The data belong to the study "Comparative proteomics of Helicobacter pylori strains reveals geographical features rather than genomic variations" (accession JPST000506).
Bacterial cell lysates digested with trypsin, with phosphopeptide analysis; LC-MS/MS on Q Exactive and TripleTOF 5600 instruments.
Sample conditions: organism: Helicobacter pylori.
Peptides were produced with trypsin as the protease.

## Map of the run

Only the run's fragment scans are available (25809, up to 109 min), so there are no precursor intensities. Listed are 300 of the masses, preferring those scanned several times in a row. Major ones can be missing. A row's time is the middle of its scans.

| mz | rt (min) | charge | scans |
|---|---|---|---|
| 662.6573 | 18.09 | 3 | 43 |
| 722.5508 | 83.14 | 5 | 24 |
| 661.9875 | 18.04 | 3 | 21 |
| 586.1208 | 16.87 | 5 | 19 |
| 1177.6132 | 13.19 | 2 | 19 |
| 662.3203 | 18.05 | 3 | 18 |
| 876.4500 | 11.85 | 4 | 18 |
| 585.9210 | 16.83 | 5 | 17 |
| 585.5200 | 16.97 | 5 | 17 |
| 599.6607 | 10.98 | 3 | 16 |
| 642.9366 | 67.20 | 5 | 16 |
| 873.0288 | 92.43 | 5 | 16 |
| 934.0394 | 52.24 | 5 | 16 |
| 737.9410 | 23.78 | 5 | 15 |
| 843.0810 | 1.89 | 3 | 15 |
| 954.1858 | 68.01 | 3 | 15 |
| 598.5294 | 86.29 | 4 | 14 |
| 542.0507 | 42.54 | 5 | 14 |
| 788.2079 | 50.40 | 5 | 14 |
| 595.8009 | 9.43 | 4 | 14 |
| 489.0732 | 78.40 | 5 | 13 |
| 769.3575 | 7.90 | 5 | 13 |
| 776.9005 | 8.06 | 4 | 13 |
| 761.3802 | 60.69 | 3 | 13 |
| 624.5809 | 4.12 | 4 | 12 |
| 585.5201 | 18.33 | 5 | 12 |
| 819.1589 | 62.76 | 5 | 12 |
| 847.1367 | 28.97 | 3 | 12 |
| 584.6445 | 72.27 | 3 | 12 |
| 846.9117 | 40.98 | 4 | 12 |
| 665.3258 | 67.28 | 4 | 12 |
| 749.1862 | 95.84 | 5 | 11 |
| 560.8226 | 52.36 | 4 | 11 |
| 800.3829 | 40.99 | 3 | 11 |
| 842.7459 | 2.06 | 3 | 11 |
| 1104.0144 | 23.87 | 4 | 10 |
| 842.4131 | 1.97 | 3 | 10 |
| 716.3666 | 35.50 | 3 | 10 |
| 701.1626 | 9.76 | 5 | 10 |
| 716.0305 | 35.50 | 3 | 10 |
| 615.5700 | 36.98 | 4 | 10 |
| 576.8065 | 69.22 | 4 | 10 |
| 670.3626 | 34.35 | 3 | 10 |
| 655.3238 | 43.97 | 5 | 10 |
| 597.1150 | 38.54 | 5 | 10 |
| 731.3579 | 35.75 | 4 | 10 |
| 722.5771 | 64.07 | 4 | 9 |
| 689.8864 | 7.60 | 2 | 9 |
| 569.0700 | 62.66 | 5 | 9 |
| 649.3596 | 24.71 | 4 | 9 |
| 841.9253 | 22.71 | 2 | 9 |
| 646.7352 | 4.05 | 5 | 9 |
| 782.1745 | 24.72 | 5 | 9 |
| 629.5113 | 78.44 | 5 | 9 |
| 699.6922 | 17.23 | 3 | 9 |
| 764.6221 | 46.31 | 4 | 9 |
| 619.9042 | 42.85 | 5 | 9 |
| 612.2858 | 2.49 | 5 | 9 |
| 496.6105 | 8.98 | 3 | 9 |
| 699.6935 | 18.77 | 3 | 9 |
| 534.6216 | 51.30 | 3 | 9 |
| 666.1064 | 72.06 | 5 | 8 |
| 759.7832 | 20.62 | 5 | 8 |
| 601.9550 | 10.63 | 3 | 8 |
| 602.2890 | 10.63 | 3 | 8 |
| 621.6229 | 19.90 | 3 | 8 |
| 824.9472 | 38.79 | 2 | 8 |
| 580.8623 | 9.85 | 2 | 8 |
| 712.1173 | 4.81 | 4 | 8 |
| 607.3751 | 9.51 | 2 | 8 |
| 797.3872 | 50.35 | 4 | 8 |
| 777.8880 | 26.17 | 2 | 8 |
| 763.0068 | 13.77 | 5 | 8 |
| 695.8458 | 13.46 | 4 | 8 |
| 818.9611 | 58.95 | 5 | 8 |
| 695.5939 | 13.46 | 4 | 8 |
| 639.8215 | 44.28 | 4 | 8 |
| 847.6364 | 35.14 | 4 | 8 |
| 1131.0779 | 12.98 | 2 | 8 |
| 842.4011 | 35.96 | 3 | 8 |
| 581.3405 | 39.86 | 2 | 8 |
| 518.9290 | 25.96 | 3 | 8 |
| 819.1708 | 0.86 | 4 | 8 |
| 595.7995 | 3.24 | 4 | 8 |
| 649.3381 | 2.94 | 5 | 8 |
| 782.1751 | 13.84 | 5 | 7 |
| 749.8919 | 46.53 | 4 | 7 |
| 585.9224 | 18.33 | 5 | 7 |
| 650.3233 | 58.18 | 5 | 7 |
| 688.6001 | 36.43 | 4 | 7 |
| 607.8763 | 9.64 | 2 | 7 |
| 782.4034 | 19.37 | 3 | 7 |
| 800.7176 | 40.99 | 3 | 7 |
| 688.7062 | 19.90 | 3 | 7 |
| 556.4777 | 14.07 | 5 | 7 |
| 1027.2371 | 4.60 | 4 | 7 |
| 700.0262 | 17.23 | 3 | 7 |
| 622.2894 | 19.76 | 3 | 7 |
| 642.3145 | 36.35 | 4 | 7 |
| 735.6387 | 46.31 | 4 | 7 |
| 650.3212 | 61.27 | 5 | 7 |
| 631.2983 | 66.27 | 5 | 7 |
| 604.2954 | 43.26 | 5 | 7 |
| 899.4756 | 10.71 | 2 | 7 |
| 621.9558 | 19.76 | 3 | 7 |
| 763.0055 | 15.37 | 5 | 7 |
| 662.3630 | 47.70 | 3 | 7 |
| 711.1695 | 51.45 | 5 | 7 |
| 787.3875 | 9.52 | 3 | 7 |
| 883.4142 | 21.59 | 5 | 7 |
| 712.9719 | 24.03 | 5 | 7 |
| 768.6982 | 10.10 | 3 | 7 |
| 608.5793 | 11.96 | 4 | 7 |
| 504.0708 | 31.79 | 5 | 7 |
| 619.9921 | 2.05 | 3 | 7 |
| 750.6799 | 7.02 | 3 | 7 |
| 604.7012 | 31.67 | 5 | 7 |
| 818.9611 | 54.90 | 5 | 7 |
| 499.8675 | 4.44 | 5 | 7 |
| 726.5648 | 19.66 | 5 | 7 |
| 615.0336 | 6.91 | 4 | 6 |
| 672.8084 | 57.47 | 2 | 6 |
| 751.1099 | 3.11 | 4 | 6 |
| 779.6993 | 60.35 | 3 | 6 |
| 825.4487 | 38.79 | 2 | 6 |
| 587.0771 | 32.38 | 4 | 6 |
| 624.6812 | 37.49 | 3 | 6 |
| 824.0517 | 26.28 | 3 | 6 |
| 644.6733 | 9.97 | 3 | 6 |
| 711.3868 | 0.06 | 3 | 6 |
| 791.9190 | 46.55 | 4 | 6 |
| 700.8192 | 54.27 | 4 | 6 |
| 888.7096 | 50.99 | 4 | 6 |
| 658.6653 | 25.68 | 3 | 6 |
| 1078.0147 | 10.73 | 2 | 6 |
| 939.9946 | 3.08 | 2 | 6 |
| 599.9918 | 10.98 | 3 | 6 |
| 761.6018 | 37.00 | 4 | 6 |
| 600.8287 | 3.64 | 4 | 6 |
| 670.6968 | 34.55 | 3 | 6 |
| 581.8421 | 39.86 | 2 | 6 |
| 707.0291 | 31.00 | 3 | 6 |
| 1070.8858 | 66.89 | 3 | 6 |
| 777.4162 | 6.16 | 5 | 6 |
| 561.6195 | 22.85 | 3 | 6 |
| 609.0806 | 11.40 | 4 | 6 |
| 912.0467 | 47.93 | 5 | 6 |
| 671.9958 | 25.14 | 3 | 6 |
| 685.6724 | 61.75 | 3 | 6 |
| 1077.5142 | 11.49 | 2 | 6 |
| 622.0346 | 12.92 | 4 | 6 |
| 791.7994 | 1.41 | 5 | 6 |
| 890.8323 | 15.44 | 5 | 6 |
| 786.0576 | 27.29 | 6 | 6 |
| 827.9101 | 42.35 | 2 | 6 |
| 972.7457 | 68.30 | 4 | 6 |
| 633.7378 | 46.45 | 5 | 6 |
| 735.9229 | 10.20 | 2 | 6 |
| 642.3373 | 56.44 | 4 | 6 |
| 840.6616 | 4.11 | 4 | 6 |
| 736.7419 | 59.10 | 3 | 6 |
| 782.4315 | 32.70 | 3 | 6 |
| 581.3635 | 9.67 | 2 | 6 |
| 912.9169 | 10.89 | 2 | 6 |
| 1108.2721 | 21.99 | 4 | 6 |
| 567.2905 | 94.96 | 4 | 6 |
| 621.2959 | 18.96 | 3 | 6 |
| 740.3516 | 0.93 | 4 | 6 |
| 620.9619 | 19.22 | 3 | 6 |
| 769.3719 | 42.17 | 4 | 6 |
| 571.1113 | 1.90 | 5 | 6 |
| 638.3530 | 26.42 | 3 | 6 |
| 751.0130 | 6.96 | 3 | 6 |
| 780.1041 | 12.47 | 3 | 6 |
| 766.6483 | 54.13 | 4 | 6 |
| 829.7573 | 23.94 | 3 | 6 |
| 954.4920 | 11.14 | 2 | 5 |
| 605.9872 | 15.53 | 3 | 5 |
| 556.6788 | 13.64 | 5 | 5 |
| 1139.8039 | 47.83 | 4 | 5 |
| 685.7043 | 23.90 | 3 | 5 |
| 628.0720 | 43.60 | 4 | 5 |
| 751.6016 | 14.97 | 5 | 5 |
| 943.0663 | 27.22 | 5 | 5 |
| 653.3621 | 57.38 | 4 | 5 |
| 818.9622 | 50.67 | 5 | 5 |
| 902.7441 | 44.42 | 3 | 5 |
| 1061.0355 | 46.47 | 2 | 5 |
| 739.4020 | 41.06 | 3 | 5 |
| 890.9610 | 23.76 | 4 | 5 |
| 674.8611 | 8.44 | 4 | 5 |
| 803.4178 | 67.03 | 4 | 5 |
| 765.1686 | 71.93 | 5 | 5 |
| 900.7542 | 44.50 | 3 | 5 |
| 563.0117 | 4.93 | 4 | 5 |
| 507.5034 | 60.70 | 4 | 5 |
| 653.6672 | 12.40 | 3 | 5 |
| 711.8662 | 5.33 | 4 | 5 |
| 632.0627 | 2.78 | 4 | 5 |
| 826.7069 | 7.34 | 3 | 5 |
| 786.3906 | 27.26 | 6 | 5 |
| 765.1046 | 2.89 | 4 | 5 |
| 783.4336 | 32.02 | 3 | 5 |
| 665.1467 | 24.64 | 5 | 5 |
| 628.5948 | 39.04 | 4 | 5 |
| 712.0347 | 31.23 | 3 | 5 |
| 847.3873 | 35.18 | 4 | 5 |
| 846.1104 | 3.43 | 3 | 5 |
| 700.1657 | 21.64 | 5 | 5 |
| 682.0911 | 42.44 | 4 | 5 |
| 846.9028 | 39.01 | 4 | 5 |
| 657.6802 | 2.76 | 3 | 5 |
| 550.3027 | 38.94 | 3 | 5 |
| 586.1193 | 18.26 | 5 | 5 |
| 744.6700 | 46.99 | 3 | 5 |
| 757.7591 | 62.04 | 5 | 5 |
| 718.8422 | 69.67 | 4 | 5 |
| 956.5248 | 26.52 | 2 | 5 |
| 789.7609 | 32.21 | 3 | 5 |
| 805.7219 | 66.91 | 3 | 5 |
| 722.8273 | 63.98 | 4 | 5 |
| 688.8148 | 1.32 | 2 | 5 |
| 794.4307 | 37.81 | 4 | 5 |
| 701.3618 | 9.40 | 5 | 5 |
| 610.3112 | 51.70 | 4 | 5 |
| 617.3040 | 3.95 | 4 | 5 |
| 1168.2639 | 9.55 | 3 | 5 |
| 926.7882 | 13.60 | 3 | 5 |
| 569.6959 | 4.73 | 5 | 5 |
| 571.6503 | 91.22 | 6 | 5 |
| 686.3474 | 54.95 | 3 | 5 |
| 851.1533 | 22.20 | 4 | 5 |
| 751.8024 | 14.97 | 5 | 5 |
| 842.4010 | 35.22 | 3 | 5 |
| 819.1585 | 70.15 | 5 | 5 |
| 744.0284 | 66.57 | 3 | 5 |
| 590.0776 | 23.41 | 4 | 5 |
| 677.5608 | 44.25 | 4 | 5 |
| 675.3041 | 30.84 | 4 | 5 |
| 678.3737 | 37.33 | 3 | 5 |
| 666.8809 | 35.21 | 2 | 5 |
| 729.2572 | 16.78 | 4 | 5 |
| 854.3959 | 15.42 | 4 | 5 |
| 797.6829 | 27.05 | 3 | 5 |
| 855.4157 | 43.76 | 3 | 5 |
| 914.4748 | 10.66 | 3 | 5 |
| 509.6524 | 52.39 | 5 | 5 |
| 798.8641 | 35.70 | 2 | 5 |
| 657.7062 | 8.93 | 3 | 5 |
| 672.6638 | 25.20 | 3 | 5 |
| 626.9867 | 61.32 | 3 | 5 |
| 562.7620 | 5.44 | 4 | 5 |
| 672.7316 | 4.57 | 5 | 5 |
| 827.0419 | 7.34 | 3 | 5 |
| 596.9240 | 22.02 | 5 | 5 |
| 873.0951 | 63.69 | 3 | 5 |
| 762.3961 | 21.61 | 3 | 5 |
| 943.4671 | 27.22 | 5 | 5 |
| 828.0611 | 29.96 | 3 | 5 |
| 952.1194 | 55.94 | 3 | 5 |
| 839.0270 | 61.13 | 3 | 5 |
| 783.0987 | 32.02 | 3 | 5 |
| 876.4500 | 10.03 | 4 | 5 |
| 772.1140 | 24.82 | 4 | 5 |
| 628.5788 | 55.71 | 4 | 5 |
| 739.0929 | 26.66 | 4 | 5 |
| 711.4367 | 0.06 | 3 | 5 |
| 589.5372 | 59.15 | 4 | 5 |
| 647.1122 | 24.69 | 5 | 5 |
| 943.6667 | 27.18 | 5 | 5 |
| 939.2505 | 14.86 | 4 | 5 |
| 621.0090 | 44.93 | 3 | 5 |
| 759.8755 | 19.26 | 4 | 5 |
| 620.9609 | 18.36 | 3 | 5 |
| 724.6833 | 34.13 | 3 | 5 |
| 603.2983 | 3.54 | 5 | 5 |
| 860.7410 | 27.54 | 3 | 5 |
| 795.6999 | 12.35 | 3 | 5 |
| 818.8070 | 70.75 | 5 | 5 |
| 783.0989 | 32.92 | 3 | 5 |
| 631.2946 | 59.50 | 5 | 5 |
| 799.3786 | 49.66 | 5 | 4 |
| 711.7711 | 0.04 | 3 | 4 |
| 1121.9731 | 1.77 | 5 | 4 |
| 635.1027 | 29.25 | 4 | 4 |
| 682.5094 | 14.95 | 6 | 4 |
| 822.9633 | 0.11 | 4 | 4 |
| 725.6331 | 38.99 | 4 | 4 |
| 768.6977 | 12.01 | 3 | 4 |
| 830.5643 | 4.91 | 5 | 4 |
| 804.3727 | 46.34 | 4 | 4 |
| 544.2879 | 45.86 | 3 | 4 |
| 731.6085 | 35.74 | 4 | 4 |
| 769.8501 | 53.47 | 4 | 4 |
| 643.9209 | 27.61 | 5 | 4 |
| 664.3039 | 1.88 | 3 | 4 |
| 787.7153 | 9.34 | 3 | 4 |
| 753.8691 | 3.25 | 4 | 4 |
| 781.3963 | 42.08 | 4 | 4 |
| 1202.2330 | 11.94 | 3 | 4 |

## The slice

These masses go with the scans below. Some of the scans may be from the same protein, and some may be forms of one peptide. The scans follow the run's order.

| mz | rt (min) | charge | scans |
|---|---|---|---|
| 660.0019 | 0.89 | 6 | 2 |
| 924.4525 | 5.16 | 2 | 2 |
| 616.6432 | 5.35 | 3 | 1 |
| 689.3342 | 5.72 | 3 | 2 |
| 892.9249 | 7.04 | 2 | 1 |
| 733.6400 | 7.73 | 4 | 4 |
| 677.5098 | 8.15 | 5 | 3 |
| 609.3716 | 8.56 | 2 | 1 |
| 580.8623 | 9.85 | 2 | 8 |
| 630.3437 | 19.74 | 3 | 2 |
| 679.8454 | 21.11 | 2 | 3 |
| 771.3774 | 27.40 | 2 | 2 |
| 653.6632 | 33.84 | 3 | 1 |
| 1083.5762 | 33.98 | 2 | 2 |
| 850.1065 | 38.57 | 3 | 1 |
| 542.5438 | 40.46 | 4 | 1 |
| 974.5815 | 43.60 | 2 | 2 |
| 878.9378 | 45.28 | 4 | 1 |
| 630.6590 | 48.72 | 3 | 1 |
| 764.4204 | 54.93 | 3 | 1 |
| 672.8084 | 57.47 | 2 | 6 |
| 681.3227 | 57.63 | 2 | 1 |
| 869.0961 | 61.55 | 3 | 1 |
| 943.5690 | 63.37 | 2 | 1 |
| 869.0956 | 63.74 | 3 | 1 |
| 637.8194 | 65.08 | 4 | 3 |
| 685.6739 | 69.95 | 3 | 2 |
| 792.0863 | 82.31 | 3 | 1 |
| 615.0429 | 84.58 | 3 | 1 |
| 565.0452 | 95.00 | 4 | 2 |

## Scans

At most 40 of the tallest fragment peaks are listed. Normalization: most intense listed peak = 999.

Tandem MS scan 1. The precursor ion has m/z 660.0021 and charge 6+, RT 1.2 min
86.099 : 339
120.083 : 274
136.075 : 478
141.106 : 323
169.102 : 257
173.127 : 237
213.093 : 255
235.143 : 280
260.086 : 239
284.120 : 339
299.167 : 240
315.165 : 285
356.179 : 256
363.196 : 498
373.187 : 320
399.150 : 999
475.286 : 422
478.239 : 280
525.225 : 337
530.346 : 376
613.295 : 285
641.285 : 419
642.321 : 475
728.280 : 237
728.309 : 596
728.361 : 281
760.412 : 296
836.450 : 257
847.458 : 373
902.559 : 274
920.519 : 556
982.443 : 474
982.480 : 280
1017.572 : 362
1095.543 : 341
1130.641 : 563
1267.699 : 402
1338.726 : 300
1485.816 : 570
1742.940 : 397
Matched peaks:
530.346 → y4
902.559 → y8
1017.572 → y9 +D
1130.641 → y10 +L
1267.699 → y11 +H
1338.726 → y12 +A
1485.816 → y13 +F
836.450 → y15(2+) +SV
1742.940 → y16 +A
920.519 → y17(2+) +P
260.086 → b3 +N[Deamidated]GS
642.321 → b7-H2O
284.120 → PAD internal
299.167 → VQA internal
315.165 → SVQ internal
399.150 → PADD internal
86.099 → immonium L/I
120.083 → immonium F
136.075 → immonium Y
Sequence: N[Deamidated]GSITSVQAVYVPADDLTDPAPASVFAHLDATTVLNRK
Estimated confidence: 0.65
Alternative assignments: NGSITSVQAVYVPADDLTDPAPASVFAHLDATTVLNRK isolated at M+1 (0.10)
Deamidation and a 13C precursor both add about 1 Da.

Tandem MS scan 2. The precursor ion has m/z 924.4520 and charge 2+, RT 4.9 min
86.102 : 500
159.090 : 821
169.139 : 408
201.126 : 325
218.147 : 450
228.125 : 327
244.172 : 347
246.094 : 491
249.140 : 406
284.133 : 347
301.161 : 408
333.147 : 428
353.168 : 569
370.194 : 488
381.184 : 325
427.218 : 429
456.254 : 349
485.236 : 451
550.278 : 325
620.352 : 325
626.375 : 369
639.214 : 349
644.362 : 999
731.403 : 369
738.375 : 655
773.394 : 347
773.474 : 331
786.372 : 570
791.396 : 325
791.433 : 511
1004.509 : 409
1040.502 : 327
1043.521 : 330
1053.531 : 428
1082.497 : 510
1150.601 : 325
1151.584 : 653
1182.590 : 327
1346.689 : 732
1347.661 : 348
Matched peaks:
218.147 → y2 +AK
644.362 → y6
791.433 → y7 +F
1150.601 → y10 +VEM
1346.689 → y12 +PV
201.126 → a2
427.218 → PTID internal
159.090 → immonium W
Sequence: EVWSPVVEMFPTIDAK
Estimated confidence: 0.90

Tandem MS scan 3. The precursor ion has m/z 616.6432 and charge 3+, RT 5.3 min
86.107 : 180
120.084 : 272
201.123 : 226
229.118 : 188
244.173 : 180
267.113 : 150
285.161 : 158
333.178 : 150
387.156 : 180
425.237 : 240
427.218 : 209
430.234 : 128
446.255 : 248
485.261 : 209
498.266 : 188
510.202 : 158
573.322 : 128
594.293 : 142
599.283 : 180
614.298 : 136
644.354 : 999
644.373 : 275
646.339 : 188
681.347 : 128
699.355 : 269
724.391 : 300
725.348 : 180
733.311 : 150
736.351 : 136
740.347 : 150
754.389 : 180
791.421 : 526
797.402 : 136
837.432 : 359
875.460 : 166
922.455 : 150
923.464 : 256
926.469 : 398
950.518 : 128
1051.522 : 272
Matched peaks:
333.178 → y3 +DAK
446.255 → y4 +I
644.354 → y6 +PT
791.421 → y7 +F
922.455 → y8 +M
1051.522 → y9 +E
229.118 → b2 +EV
599.283 → b5 +WSP
926.469 → b8 +VVE
201.123 → a2
425.237 → PVVE internal
427.218 → PTID internal
120.084 → immonium F
Sequence: EVWSPVVEMFPTIDAK
Estimated confidence: 0.90

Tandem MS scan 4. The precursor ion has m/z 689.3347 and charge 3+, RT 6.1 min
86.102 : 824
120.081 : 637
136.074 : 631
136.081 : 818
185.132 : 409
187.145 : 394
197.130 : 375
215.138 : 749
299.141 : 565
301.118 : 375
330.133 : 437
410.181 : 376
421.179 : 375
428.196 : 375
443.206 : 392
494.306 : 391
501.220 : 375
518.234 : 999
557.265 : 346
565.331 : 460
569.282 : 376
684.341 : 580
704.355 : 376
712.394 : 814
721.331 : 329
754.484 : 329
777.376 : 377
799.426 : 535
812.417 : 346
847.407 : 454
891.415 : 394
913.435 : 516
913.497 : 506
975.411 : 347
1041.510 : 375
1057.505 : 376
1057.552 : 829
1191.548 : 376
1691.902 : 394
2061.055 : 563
Matched peaks:
421.179 → y6(2+)
684.341 → y10(2+)
777.376 → y12(2+) +GE
812.417 → b7
136.074 → immonium Y
Sequence: NLERGELVKWDDLYC[Carbamidomethyl]R
Estimated confidence: 0.90

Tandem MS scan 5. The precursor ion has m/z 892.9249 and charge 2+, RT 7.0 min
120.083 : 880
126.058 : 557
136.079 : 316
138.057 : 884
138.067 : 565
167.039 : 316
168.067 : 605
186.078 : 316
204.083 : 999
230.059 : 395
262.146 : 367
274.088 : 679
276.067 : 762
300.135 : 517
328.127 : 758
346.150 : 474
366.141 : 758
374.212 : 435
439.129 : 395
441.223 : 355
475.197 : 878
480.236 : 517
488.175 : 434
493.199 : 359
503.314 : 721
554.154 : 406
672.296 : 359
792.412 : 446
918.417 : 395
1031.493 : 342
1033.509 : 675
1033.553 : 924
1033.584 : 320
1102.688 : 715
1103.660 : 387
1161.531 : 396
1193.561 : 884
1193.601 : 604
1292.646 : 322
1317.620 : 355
Matched peaks:
503.314 → y5
1102.688 → y10
276.067 → b2 +C[Carbamidomethyl]D
439.129 → b3 +Y
554.154 → b4 +D
Sequence: C[Carbamidomethyl]DYDEPLYLISVVAK
Estimated confidence: 0.90

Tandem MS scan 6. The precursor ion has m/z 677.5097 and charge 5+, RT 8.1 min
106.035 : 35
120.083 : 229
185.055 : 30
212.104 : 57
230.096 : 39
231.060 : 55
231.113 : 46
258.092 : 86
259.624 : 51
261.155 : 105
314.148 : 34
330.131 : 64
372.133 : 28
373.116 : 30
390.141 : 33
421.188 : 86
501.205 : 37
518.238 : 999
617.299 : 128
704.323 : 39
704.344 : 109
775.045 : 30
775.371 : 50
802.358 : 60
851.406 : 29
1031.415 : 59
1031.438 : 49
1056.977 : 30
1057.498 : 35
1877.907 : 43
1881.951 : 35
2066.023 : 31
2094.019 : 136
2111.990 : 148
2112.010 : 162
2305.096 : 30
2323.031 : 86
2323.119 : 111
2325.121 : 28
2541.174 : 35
Matched peaks:
518.238 → y4
259.624 → y4(2+)
704.344 → y6 +VS
2094.019 → b18
501.205 → y4-NH3
372.133 → M[Oxidation]SH internal
Sequence: RTEIQESYESIDTEDLIANEPM[Oxidation]VVSM[Oxidation]SHK
Estimated confidence: 0.60

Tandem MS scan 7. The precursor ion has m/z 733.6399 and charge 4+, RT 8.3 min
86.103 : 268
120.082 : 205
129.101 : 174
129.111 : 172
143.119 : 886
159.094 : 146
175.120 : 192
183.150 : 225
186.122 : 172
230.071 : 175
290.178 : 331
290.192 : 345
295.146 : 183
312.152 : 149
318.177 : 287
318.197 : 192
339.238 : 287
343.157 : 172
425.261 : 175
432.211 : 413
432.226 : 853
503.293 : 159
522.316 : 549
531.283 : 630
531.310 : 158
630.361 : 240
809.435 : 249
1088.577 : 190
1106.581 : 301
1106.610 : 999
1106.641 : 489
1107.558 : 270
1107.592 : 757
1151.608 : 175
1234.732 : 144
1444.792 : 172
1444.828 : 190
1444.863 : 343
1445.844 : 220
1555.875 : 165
Matched peaks:
175.120 → y1 +R
425.261 → y3 +IH
522.316 → y4 +P
809.435 → y6 +TW
1106.610 → y9 +PSL
1444.828 → y12 +PLK
1151.608 → y20(2+)
318.177 → b2 +[Carbamidomethyl]-IF
432.226 → b3 +N
531.283 → b4 +V
630.361 → b5 +V
295.146 → y2-NH3
1555.875 → y13-H2O
143.119 → a1
290.192 → a2
503.293 → a4
339.238 → PLK internal
120.082 → immonium F
159.094 → immonium W
1445.844 → y12 isotope
Sequence: [Carbamidomethyl]-IFNVVGESIDNLEPLKPSLTWPIHR
Estimated confidence: 0.40

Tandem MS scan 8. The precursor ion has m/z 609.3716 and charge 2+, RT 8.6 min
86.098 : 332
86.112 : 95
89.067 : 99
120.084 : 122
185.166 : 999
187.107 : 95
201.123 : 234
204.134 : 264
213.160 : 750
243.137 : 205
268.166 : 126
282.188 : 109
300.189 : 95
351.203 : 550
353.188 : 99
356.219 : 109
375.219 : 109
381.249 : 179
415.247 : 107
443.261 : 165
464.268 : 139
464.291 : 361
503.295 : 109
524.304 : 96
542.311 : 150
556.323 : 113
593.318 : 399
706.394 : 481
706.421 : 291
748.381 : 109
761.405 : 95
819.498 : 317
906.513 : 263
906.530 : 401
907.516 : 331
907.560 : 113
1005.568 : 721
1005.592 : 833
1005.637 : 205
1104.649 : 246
Matched peaks: no ion series assigned
Sequence: unassigned

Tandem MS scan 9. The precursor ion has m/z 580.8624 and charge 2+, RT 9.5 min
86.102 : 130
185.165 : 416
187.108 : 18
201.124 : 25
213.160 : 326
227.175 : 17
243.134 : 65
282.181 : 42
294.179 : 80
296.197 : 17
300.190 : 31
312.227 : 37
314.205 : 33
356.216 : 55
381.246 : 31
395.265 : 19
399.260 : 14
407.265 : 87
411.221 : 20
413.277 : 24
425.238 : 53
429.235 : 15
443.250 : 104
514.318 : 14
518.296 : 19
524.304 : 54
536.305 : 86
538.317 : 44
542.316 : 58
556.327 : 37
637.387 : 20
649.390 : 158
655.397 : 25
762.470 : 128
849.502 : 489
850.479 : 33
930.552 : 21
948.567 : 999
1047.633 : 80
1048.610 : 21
Matched peaks:
294.179 → y2 +FK
407.265 → y3 +I
536.305 → y4 +E
649.390 → y5 +L
762.470 → y6 +I
849.502 → y7 +S
948.567 → y8 +V
1047.633 → y9 +V
213.160 → b2 +IV
312.227 → b3 +V
399.260 → b4 +S
518.296 → y4-H2O
930.552 → y8-H2O
381.246 → b4-H2O
185.165 → a2
187.108 → VS internal
201.124 → SI internal
227.175 → IL internal
243.134 → LE internal
282.181 → VSI-H2O internal
296.197 → SIL-H2O internal
300.190 → VSI internal
314.205 → SIL internal
356.216 → ILE internal
443.250 → SILE internal
Sequence: IVVSILEIFK
Estimated confidence: 0.99

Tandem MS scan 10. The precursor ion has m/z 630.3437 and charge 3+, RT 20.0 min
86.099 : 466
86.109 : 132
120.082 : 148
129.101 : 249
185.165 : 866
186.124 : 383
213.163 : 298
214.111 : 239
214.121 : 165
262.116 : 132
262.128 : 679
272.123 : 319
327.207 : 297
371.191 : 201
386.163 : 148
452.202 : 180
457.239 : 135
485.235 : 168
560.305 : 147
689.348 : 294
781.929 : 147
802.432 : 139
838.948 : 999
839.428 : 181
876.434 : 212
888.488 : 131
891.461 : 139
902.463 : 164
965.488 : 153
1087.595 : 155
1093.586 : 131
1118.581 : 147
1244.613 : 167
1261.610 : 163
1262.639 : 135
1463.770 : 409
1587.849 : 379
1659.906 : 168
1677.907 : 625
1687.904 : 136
Matched peaks:
560.305 → y5
689.348 → y6 +E
802.432 → y7 +I
965.488 → y8 +Y
1093.586 → y9 +K
1463.770 → y13
781.929 → y14(2+) +V
838.948 → y15(2+) +N
888.488 → y16(2+) +V
213.163 → b2 +IV
327.207 → b3 +N
1087.595 → b10
185.165 → a2
186.124 → VN-CO internal
214.121 → VN internal
272.123 → VGD internal
371.191 → VGDV internal
86.099 → immonium L/I
Sequence: IVNVGDVVKYIEDNKLA
Estimated confidence: 0.99

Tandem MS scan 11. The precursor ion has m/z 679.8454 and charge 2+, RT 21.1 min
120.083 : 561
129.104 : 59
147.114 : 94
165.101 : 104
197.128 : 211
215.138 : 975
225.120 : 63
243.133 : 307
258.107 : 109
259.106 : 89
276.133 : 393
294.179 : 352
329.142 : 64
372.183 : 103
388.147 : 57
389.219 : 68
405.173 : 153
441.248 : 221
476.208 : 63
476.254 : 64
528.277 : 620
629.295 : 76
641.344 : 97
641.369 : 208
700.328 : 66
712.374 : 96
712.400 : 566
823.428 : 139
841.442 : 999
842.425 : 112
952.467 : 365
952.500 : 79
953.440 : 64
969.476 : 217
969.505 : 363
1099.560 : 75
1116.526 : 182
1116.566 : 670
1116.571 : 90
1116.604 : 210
Matched peaks:
147.114 → y1 +K
294.179 → y2 +F
441.248 → y3 +F
528.277 → y4 +S
641.369 → y5 +L
712.400 → y6 +A
841.442 → y7 +E
969.505 → y8 +Q
1116.571 → y9 +F
243.133 → b2 +EI
129.104 → y1-H2O
823.428 → y7-H2O
952.467 → y8-NH3
476.254 → y8-H2O(2+)
225.120 → b2-H2O
629.295 → b5-H2O
700.328 → b6-H2O
215.138 → a2
258.107 → QE internal
276.133 → FQ internal
329.142 → QEA internal
389.219 → IFQ internal
405.173 → FQE internal
120.083 → immonium F
Sequence: EIFQEALSFFK
Estimated confidence: 0.99

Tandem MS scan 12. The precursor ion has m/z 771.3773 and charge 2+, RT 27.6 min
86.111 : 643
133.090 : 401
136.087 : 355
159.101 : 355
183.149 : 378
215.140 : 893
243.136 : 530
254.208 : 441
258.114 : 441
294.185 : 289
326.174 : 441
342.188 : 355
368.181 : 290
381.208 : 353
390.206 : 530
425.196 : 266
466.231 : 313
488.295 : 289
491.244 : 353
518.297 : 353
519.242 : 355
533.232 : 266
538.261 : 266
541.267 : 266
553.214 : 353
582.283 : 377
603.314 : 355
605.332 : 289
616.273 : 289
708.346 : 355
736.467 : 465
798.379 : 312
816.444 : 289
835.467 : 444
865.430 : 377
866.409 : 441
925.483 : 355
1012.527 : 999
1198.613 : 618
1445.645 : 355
Matched peaks:
294.185 → y2 +FK
925.483 → y7
1012.527 → y8 +S
1198.613 → y9 +W
243.136 → b2 +EI
390.206 → y6-H2O(2+)
326.174 → b3-H2O
215.140 → a2
Sequence: EITWSQFLENFK
Estimated confidence: 0.90

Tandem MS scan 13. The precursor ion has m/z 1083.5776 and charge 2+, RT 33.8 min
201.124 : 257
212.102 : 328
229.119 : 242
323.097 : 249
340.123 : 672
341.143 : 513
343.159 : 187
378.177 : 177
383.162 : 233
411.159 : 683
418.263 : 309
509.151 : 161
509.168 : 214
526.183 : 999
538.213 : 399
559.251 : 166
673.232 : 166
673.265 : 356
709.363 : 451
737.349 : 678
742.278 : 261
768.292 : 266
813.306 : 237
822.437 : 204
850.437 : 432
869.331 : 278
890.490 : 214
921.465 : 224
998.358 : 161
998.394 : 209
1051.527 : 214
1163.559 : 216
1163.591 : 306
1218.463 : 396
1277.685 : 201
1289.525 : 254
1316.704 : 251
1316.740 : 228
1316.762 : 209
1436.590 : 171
Matched peaks:
418.263 → y4
890.490 → y9
1316.740 → y13
229.119 → b2 +DL
343.159 → b3 +N
737.349 → b7
850.437 → b8 +I
921.465 → b9 +A
1163.591 → b11 +EI
201.124 → a2
709.363 → a7
822.437 → a8
Sequence: DLNLSGHIAEILSSNAISALK
Estimated confidence: 0.90

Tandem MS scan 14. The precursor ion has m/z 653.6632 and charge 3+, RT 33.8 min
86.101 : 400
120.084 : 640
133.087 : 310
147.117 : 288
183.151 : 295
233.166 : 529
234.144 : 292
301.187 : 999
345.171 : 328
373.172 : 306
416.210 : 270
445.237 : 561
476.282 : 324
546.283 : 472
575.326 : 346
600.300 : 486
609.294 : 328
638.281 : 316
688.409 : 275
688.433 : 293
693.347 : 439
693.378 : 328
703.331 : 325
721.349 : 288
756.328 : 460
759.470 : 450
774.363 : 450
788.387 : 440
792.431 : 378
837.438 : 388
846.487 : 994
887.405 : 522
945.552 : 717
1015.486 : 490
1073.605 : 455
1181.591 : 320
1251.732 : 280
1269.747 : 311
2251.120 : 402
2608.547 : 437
Matched peaks:
301.187 → y3 +PGK
445.237 → y5 +GS
546.283 → y6 +T
693.347 → y7 +F
792.431 → y8 +V
721.349 → b6
703.331 → b6-H2O
233.166 → a2
Sequence: FLSQ[Deamidated]PFFVAEVFTGSPGK
Estimated confidence: 0.65
Alternative assignments: FLSQPFFVAEVFTGSPGK isolated at M+1 (0.15)
Deamidation and a 13C precursor both add about 1 Da.

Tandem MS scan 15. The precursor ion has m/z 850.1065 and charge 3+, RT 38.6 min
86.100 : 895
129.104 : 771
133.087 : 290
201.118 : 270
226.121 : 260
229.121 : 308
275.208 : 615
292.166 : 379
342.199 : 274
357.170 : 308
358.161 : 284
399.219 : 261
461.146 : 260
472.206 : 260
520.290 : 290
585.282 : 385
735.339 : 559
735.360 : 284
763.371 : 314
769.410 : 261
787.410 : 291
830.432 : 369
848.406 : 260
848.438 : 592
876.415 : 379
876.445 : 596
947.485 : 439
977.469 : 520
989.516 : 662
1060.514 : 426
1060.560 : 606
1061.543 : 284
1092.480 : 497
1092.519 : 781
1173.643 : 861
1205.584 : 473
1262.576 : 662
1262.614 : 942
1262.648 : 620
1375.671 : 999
Matched peaks:
275.208 → y2 +KK
735.360 → y6
848.438 → y7 +L
977.469 → y8 +E
1092.519 → y9 +D
1205.584 → y10 +L
1262.614 → y11 +G
1375.671 → y12 +L
292.166 → b2 +YK
763.371 → b6
876.445 → b7 +I
989.516 → b8 +I
1060.560 → b9 +A
1173.643 → b10 +I
129.104 → y1-H2O
830.432 → y7-H2O
342.199 → DII internal
358.161 → LDE internal
472.206 → DLQD internal
Sequence: YKDLQDIIAILGLDELSEEDKK
Estimated confidence: 0.99

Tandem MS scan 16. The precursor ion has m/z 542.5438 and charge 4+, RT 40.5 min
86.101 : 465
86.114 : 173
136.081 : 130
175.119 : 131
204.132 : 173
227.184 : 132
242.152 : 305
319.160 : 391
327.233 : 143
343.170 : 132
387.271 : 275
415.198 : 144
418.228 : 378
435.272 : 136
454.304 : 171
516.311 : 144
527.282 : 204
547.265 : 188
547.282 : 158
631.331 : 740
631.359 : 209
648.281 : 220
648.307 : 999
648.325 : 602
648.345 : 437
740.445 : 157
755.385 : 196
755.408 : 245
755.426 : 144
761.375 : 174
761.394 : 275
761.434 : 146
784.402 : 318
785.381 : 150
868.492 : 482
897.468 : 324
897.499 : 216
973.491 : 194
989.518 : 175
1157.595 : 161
Matched peaks:
175.119 → y1 +R
387.271 → y3 +IV
516.311 → y4 +E
631.331 → y5 +D
973.491 → y8 +DNI
1157.595 → y10 +AL
435.272 → b4
784.402 → b7 +EGY
897.468 → b8 +L
Sequence: AHILEGYLIALDNIDEIVR
Estimated confidence: 0.99

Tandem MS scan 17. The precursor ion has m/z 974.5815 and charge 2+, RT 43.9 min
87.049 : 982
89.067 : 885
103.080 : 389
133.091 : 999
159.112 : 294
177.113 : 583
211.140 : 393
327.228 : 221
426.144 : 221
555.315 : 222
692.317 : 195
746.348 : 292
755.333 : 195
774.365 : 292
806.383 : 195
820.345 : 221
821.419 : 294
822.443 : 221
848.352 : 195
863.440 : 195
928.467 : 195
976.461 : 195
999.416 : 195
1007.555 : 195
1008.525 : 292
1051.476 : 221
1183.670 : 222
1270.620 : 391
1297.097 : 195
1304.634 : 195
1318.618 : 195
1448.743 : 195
Matched peaks: no ion series assigned
Sequence: no reliable match

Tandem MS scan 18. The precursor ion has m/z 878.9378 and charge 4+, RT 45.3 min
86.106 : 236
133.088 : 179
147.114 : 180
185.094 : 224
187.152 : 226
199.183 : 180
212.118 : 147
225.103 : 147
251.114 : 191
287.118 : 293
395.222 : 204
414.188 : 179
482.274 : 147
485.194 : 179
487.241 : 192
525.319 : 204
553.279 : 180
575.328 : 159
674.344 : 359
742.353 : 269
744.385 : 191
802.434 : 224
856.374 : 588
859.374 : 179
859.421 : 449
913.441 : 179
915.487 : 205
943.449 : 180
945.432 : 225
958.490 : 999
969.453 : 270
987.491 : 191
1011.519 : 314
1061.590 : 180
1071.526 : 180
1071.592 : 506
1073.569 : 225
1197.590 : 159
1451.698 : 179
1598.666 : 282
Matched peaks:
147.114 → y1 +K
859.421 → y7
958.490 → y8 +V
1071.592 → y9 +I
553.279 → b10(2+)
Sequence: YDALLEKQGSHIDISQMGIDNLIVDEAHLFK
Estimated confidence: 0.45
Alternative assignments: YDAILEKQGSHIDISQMGIDNLIVDEAHLFK (0.15)
I/L variants: identical fragment masses.

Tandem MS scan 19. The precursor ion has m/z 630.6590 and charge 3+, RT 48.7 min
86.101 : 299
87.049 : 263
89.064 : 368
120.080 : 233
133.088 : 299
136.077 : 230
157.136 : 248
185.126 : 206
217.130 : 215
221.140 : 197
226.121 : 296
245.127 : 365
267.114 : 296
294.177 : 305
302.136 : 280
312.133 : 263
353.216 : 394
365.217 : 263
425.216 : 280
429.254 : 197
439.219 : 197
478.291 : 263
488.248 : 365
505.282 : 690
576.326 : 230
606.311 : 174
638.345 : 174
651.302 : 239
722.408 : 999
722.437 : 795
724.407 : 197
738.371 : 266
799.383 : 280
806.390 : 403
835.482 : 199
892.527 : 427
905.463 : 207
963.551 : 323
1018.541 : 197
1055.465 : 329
Matched peaks:
294.177 → y2 +FK
365.217 → y3 +A
478.291 → y4 +L
722.437 → y6 +PF
892.527 → y8 +GL
963.551 → y9 +A
488.248 → b4
651.302 → b5 +Y
1055.465 → b9
120.080 → immonium F
136.077 → immonium Y
Sequence: ILM[Oxidation]NYFEAGLPFLAFK
Estimated confidence: 0.90

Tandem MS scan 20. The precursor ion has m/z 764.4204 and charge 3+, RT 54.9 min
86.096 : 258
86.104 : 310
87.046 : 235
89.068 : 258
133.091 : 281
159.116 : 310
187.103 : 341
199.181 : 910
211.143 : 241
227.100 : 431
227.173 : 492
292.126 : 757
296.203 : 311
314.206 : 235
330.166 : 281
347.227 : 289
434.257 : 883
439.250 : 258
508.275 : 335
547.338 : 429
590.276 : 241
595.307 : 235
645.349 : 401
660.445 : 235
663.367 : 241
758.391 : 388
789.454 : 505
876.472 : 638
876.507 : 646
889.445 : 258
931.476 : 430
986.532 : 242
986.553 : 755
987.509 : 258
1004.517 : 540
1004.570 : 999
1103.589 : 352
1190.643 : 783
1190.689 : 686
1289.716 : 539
Matched peaks:
347.227 → y3 +SLK
434.257 → y4 +S
547.338 → y5 +L
789.454 → y7 +EL
876.507 → y8 +S
1004.570 → y9 +Q
1190.643 → y11 +SV
1289.716 → y12 +V
227.173 → b2 +LL
314.206 → b3 +S
663.367 → b6 +VYS
889.445 → b8 +PE
986.553 → y9-H2O
987.509 → y9-NH3
931.476 → y17-NH3(2+)
296.203 → b3-H2O
645.349 → b6-H2O
199.181 → a2
227.100 → PE internal
439.250 → PELV internal
86.096 → immonium L/I
Sequence: LLSVYSPELVSVQSELLSSLK
Estimated confidence: 0.99

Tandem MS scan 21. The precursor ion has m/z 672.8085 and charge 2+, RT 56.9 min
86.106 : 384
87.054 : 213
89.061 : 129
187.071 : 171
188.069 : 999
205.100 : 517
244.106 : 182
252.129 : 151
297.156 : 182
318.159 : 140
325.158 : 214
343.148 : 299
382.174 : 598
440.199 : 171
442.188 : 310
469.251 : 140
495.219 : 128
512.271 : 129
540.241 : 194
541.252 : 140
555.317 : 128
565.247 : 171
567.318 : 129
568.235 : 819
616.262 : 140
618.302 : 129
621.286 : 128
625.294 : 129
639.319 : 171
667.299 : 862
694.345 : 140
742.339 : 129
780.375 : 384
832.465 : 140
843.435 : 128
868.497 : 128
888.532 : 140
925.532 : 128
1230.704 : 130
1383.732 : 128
Matched peaks:
205.100 → y1 +W
565.247 → y4 +C[Carbamidomethyl]SI
382.174 → b4
568.235 → b6 +GE
667.299 → b7 +V
780.375 → b8 +L
297.156 → a3
540.241 → a6
Sequence: [Gln->pyro-Glu]-QNVGGEVLC[Carbamidomethyl]SIW
Estimated confidence: 0.90

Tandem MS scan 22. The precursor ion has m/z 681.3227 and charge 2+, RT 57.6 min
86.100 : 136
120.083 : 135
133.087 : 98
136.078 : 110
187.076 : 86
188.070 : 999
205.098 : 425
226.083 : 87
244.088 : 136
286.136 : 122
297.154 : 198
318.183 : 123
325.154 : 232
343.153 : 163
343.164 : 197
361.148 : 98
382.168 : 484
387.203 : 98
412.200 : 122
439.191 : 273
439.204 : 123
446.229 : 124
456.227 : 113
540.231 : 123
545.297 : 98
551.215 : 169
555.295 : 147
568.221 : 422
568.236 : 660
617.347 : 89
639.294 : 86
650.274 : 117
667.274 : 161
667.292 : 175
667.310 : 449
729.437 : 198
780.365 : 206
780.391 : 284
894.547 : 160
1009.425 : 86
Matched peaks:
205.098 → y1 +W
318.183 → y2 +I
456.227 → b5
387.203 → y3-H2O
226.083 → b2-NH3
325.154 → b3-NH3
382.168 → b4-NH3
439.191 → b5-NH3
568.236 → b6-NH3
667.310 → b7-NH3
780.391 → b8-NH3
343.164 → VGGE internal
Sequence: QNVGGEVLC[Carbamidomethyl]SIW
Estimated confidence: 0.90

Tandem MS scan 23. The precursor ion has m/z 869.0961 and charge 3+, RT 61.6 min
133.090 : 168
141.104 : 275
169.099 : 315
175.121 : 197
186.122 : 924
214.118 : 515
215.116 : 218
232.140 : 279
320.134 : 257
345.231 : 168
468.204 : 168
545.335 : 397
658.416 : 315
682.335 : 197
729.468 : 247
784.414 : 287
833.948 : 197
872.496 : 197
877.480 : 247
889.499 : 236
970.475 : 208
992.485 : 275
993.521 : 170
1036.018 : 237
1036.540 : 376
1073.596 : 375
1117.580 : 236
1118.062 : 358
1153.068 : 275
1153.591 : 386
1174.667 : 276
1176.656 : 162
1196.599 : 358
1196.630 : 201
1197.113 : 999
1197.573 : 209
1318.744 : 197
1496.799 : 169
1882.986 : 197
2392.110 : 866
Matched peaks:
175.121 → y1 +R
232.140 → y2 +G
345.231 → y3 +L
545.335 → y5 +SL
658.416 → y6 +L
729.468 → y7 +A
889.499 → y8 +C[Carbamidomethyl]
1073.596 → y10 +LA
1174.667 → y11 +T
1496.799 → y13 +QH[Carbamidomethyl]
784.414 → y14(2+) +A
833.948 → y15(2+) +V
877.480 → y16(2+) +S
1882.986 → y17 +E
1036.018 → y19(2+) +ST
1117.580 → y20(2+) +Y
1153.068 → y21(2+) +A
1196.599 → y22(2+) +S
214.118 → b2 +NV
215.116 → y2-NH3
186.122 → a2
Sequence: NVSAYSTESVAQH[Carbamidomethyl]TLAC[Carbamidomethyl]ALSLLGR
Estimated confidence: 0.75

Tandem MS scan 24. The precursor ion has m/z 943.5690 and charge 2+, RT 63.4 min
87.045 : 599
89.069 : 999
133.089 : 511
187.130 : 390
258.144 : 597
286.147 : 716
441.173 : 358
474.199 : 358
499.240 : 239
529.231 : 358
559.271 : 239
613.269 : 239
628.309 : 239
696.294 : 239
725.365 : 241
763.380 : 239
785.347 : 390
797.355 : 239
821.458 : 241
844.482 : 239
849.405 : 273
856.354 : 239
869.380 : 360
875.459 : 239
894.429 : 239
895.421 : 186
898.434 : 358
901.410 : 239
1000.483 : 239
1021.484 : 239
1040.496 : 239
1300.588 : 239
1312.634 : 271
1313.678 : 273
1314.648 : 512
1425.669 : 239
Matched peaks: no ion series assigned
Sequence: not identified

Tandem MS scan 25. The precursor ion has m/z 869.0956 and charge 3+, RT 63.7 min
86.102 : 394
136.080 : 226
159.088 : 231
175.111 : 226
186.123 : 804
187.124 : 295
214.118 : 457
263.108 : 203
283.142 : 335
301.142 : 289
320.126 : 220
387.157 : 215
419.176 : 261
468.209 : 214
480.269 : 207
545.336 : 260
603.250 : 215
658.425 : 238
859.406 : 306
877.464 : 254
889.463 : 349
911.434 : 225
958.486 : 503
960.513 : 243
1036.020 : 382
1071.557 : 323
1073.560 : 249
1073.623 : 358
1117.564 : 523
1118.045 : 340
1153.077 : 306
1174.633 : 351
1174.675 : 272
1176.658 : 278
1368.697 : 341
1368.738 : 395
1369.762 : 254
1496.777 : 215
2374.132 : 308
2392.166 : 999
Matched peaks:
545.336 → y5
658.425 → y6 +L
960.513 → y9 +AC[Carbamidomethyl]A
1073.623 → y10 +L
1174.675 → y11 +T
1368.738 → y12 +H[Carbamidomethyl]
1496.777 → y13 +Q
877.464 → y16(2+) +SVA
1036.020 → y19(2+) +STE
1117.564 → y20(2+) +Y
1153.077 → y21(2+) +A
2392.166 → y22 +S
214.118 → b2 +NV
2374.132 → b22
283.142 → b3-H2O
186.123 → a2
Sequence: NVSAYSTESVAQH[Carbamidomethyl]TLAC[Carbamidomethyl]ALSLLGR
Estimated confidence: 0.90

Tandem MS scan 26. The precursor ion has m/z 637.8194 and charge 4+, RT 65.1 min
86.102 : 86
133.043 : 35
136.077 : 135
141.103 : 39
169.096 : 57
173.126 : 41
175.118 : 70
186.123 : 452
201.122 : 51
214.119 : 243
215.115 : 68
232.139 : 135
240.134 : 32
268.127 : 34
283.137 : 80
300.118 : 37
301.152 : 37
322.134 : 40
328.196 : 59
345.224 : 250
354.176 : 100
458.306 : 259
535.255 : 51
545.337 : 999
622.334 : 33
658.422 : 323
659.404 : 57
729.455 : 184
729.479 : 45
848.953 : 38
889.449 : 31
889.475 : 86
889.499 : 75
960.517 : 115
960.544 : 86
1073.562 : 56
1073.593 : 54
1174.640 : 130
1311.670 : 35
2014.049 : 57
Relative to scan 25, the neutral mass is about 57.02 Da lighter. The peaks in common include scan 25's b2, y5, y6 and y9. Moved by the same mass, divided by the ion's charge: that scan's y16(2+) to 848.953.
Matched peaks:
175.118 → y1 +R
232.139 → y2 +G
345.224 → y3 +L
458.306 → y4 +L
545.337 → y5 +S
658.422 → y6 +L
729.455 → y7 +A
889.499 → y8 +C[Carbamidomethyl]
960.517 → y9 +A
1073.593 → y10 +L
1174.640 → y11 +T
848.953 → y16(2+)
2014.049 → y19 +STE
214.119 → b2 +NV
301.152 → b3 +S
535.255 → b5 +AY
215.115 → y2-NH3
328.196 → y3-NH3
283.137 → b3-H2O
354.176 → b4-H2O
186.123 → a2
173.126 → LS-CO internal
201.122 → LS internal
133.043 → immonium C(cam)
136.077 → immonium Y
Sequence: NVSAYSTESVAQHTLAC[Carbamidomethyl]ALSLLGR
Estimated confidence: 0.99

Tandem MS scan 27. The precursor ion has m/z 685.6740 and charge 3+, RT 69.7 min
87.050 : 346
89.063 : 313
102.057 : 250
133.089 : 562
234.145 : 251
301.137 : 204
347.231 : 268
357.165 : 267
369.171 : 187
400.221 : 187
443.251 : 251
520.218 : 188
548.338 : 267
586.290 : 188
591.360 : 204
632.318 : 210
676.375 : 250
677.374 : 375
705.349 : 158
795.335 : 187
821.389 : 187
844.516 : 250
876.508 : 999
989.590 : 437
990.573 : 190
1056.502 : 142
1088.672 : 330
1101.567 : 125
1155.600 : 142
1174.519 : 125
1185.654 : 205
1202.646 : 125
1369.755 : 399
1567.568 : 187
Matched peaks:
234.145 → y2 +SK
347.231 → y3 +L
676.375 → y6 +ESI
876.508 → y8 +SI
989.590 → y9 +I
1088.672 → y10 +V
443.251 → ISIE internal
102.057 → immonium E
Sequence: GMMNIC[Carbamidomethyl]YPVISIESILSK
Estimated confidence: 0.90

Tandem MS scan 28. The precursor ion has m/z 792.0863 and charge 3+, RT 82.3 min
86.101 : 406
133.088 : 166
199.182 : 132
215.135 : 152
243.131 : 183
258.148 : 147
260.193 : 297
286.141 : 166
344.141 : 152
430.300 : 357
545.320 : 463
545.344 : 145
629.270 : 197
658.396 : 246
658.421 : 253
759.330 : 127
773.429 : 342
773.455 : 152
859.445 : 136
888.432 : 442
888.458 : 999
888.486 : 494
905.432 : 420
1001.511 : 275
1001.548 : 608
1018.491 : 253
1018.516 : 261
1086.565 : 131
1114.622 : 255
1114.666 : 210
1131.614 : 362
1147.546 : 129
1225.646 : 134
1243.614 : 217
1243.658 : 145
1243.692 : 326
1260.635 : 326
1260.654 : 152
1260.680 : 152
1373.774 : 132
Matched peaks:
260.193 → y2 +LK
430.300 → y4 +GI
545.320 → y5 +N[Deamidated]
658.421 → y6 +L
773.429 → y7 +D
888.458 → y8 +D
1001.548 → y9 +I
1114.622 → y10 +L
1243.692 → y11 +E
905.432 → b7
1018.516 → b8 +L
1131.614 → b9 +L
1260.654 → b10 +E
1001.511 → b17(2+)
1225.646 → y11-H2O
1243.614 → b10-NH3
243.131 → LE internal
344.141 → IDD internal
Sequence: IKEEYQNLLELIDDLN[Deamidated]GILK
Estimated confidence: 0.50
Alternative assignments: IKEEYQNLLEIIDDLN[Deamidated]GILK (0.50)
I/L variants: identical fragment masses.

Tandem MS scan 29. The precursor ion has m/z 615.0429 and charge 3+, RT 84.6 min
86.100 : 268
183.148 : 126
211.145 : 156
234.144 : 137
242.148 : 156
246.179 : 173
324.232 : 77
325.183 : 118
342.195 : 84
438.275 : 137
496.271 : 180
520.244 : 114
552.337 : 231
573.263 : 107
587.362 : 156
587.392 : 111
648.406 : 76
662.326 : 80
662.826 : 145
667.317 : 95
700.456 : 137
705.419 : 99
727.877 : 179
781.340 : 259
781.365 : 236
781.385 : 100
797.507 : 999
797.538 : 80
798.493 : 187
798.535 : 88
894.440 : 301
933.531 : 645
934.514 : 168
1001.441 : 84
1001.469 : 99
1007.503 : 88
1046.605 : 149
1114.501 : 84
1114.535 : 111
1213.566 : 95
Matched peaks:
246.179 → y2 +VK
587.362 → y5 +LLD
700.456 → y6 +I
797.507 → y7 +P
211.145 → b2 +IP
325.183 → b3 +N
438.275 → b4 +L
648.406 → b6 +PI
705.419 → b7 +G
933.531 → b9 +LD
1046.605 → b10 +I
183.148 → a2
496.271 → PIGLD internal
552.337 → PILLD internal
Sequence: IPNLPIGLDIPILLDVK
Estimated confidence: 0.99

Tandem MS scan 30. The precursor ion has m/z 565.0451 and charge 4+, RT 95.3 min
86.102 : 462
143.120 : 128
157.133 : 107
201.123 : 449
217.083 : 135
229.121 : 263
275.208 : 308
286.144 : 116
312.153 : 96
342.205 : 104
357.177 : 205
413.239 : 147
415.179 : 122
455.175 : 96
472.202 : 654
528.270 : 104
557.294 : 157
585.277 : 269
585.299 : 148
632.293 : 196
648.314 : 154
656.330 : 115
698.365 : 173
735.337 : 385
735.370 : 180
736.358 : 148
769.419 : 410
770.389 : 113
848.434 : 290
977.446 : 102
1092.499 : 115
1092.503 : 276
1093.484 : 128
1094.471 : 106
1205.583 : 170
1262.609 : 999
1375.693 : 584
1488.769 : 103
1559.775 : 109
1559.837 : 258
Compared with scan 15, this peptide measures about 291.15 Da lighter. Recurring here: that scan's y2, y7, y9, y10, y11 and y12. Moved by the same mass: scan 15's b8 to 698.365 (b6 here), b9 to 769.419 (b7 here).
Matched peaks:
275.208 → y2 +KK
648.314 → y5 +EED
735.337 → y6 +S
848.434 → y7 +L
1092.503 → y9 +DE
1205.583 → y10 +L
1262.609 → y11 +G
1375.693 → y12 +L
1488.769 → y13 +I
1559.837 → y14 +A
229.121 → b2 +DL
357.177 → b3 +Q
472.202 → b4 +D
585.277 → b5 +I
698.365 → b6 +I
769.419 → b7 +A
455.175 → b4-NH3
201.123 → a2
557.294 → a5
217.083 → SE internal
413.239 → DIIA internal
415.179 → GLDE internal
Sequence: DLQDIIAILGLDELSEEDKK
Estimated confidence: 0.99

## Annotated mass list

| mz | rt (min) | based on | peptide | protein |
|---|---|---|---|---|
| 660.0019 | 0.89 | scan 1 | N[Deamidated]GSITSVQAVYVPADDLTDPAPASVFAHLDATTVLNRK (uncertain) | atpD, if the peptide is right |
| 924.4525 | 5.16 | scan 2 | EVWSPVVEMFPTIDAK | Flagellar motor switch protein FliM (A0A1A9HC06) |
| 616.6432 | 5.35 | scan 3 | EVWSPVVEMFPTIDAK | Flagellar motor switch protein FliM (A0A1A9HC06) |
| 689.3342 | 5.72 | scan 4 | NLERGELVKWDDLYC[Carbamidomethyl]R | a variant or close relative of Uncharacterized protein (A0AAD1G321) |
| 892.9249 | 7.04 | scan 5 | C[Carbamidomethyl]DYDEPLYLISVVAK | MerR family transcriptional regulator (A0A0B2EBM6) |
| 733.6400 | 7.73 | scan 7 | [Carbamidomethyl]-IFNVVGESIDNLEPLKPSLTWPIHR (only a guess) | atpD, if the peptide is right |
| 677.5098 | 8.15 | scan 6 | RTEIQESYESIDTEDLIANEPM[Oxidation]VVSM[Oxidation]SHK (uncertain) | a variant or close relative of gyrA, if the peptide is right |
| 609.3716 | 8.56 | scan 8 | unlabelled | - |
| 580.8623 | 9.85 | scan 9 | IVVSILEIFK | rpsH |
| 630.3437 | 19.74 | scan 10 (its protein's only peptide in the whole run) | IVNVGDVVKYIEDNKLA | acpP (rests on one peptide) |
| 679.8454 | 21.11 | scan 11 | EIFQEALSFFK | Tetratricopeptide repeat protein (A0AB36KEG4) |
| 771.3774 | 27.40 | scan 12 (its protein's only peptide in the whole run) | EITWSQFLENFK | Outer membrane beta-barrel protein (A0AAE7TRQ2) (rests on one peptide) |
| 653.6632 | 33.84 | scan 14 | FLSQ[Deamidated]PFFVAEVFTGSPGK (uncertain) | atpD, if the peptide is right |
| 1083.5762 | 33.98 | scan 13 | DLNLSGHIAEILSSNAISALK | trhP |
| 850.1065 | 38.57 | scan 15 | YKDLQDIIAILGLDELSEEDKK | atpD |
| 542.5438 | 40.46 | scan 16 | AHILEGYLIALDNIDEIVR | gyrA |
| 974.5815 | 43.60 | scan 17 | unlabelled | - |
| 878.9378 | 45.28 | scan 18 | YDALLEKQGSHIDISQMGIDNLIVDEAHLFK (only a guess) | Uncharacterized protein (A0AAD1G321), if the peptide is right |
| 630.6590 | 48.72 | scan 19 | ILM[Oxidation]NYFEAGLPFLAFK | nrdA |
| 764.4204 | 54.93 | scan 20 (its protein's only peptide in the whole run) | LLSVYSPELVSVQSELLSSLK | Hemolysin D (A0AAX0RKN9) (rests on one peptide) |
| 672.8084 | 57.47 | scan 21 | [Gln->pyro-Glu]-QNVGGEVLC[Carbamidomethyl]SIW | rpsH |
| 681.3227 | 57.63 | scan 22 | QNVGGEVLC[Carbamidomethyl]SIW | rpsH |
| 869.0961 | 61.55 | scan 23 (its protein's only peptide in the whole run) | NVSAYSTESVAQH[Carbamidomethyl]TLAC[Carbamidomethyl]ALSLLGR (uncertain) | D-2-hydroxyacid dehydrogenase (A0A7K1NYY7), if the peptide is right (rests on one peptide) |
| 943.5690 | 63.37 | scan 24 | unlabelled | - |
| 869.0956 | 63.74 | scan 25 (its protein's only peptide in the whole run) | NVSAYSTESVAQH[Carbamidomethyl]TLAC[Carbamidomethyl]ALSLLGR | D-2-hydroxyacid dehydrogenase (A0A7K1NYY7) (rests on one peptide) |
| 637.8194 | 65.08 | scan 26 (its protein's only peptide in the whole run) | NVSAYSTESVAQHTLAC[Carbamidomethyl]ALSLLGR | D-2-hydroxyacid dehydrogenase (A0A7K1NYY7) (rests on one peptide) |
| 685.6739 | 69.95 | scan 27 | GMMNIC[Carbamidomethyl]YPVISIESILSK | Flagellar motor switch protein FliM (A0A1A9HC06) |
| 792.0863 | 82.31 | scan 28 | IKEEYQNLLELIDDLN[Deamidated]GILK (I or L uncertain) | a variant or close relative of gyrA |
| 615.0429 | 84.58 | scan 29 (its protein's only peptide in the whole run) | IPNLPIGLDIPILLDVK | flgL (rests on one peptide) |
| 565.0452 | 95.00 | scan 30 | DLQDIIAILGLDELSEEDKK | atpD |

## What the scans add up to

- Scans 2, 3 and 27: 2 peptides of Flagellar motor switch protein FliM (AA973_02020, A0A1A9HC06). These scans cover residues 167-182 and 212-229 of its 354 residues.
- Scans 9, 21 and 22: 2 peptides of Small ribosomal subunit protein uS8 (rpsH, P66621). These scans cover residues 31-40 and 120-131 of its 131 residues.
- Scans 15 and 30: 2 peptides of ATP synthase subunit beta (atpD, P55988). These scans cover residues 374-395 of its 469 residues. Scans 1, 7 and 14 may belong here too.
- Scans 16 and 28: 2 peptides of DNA gyrase subunit A (gyrA, A0A6S6PD79) or of its close relatives. Scan 6 may belong here too.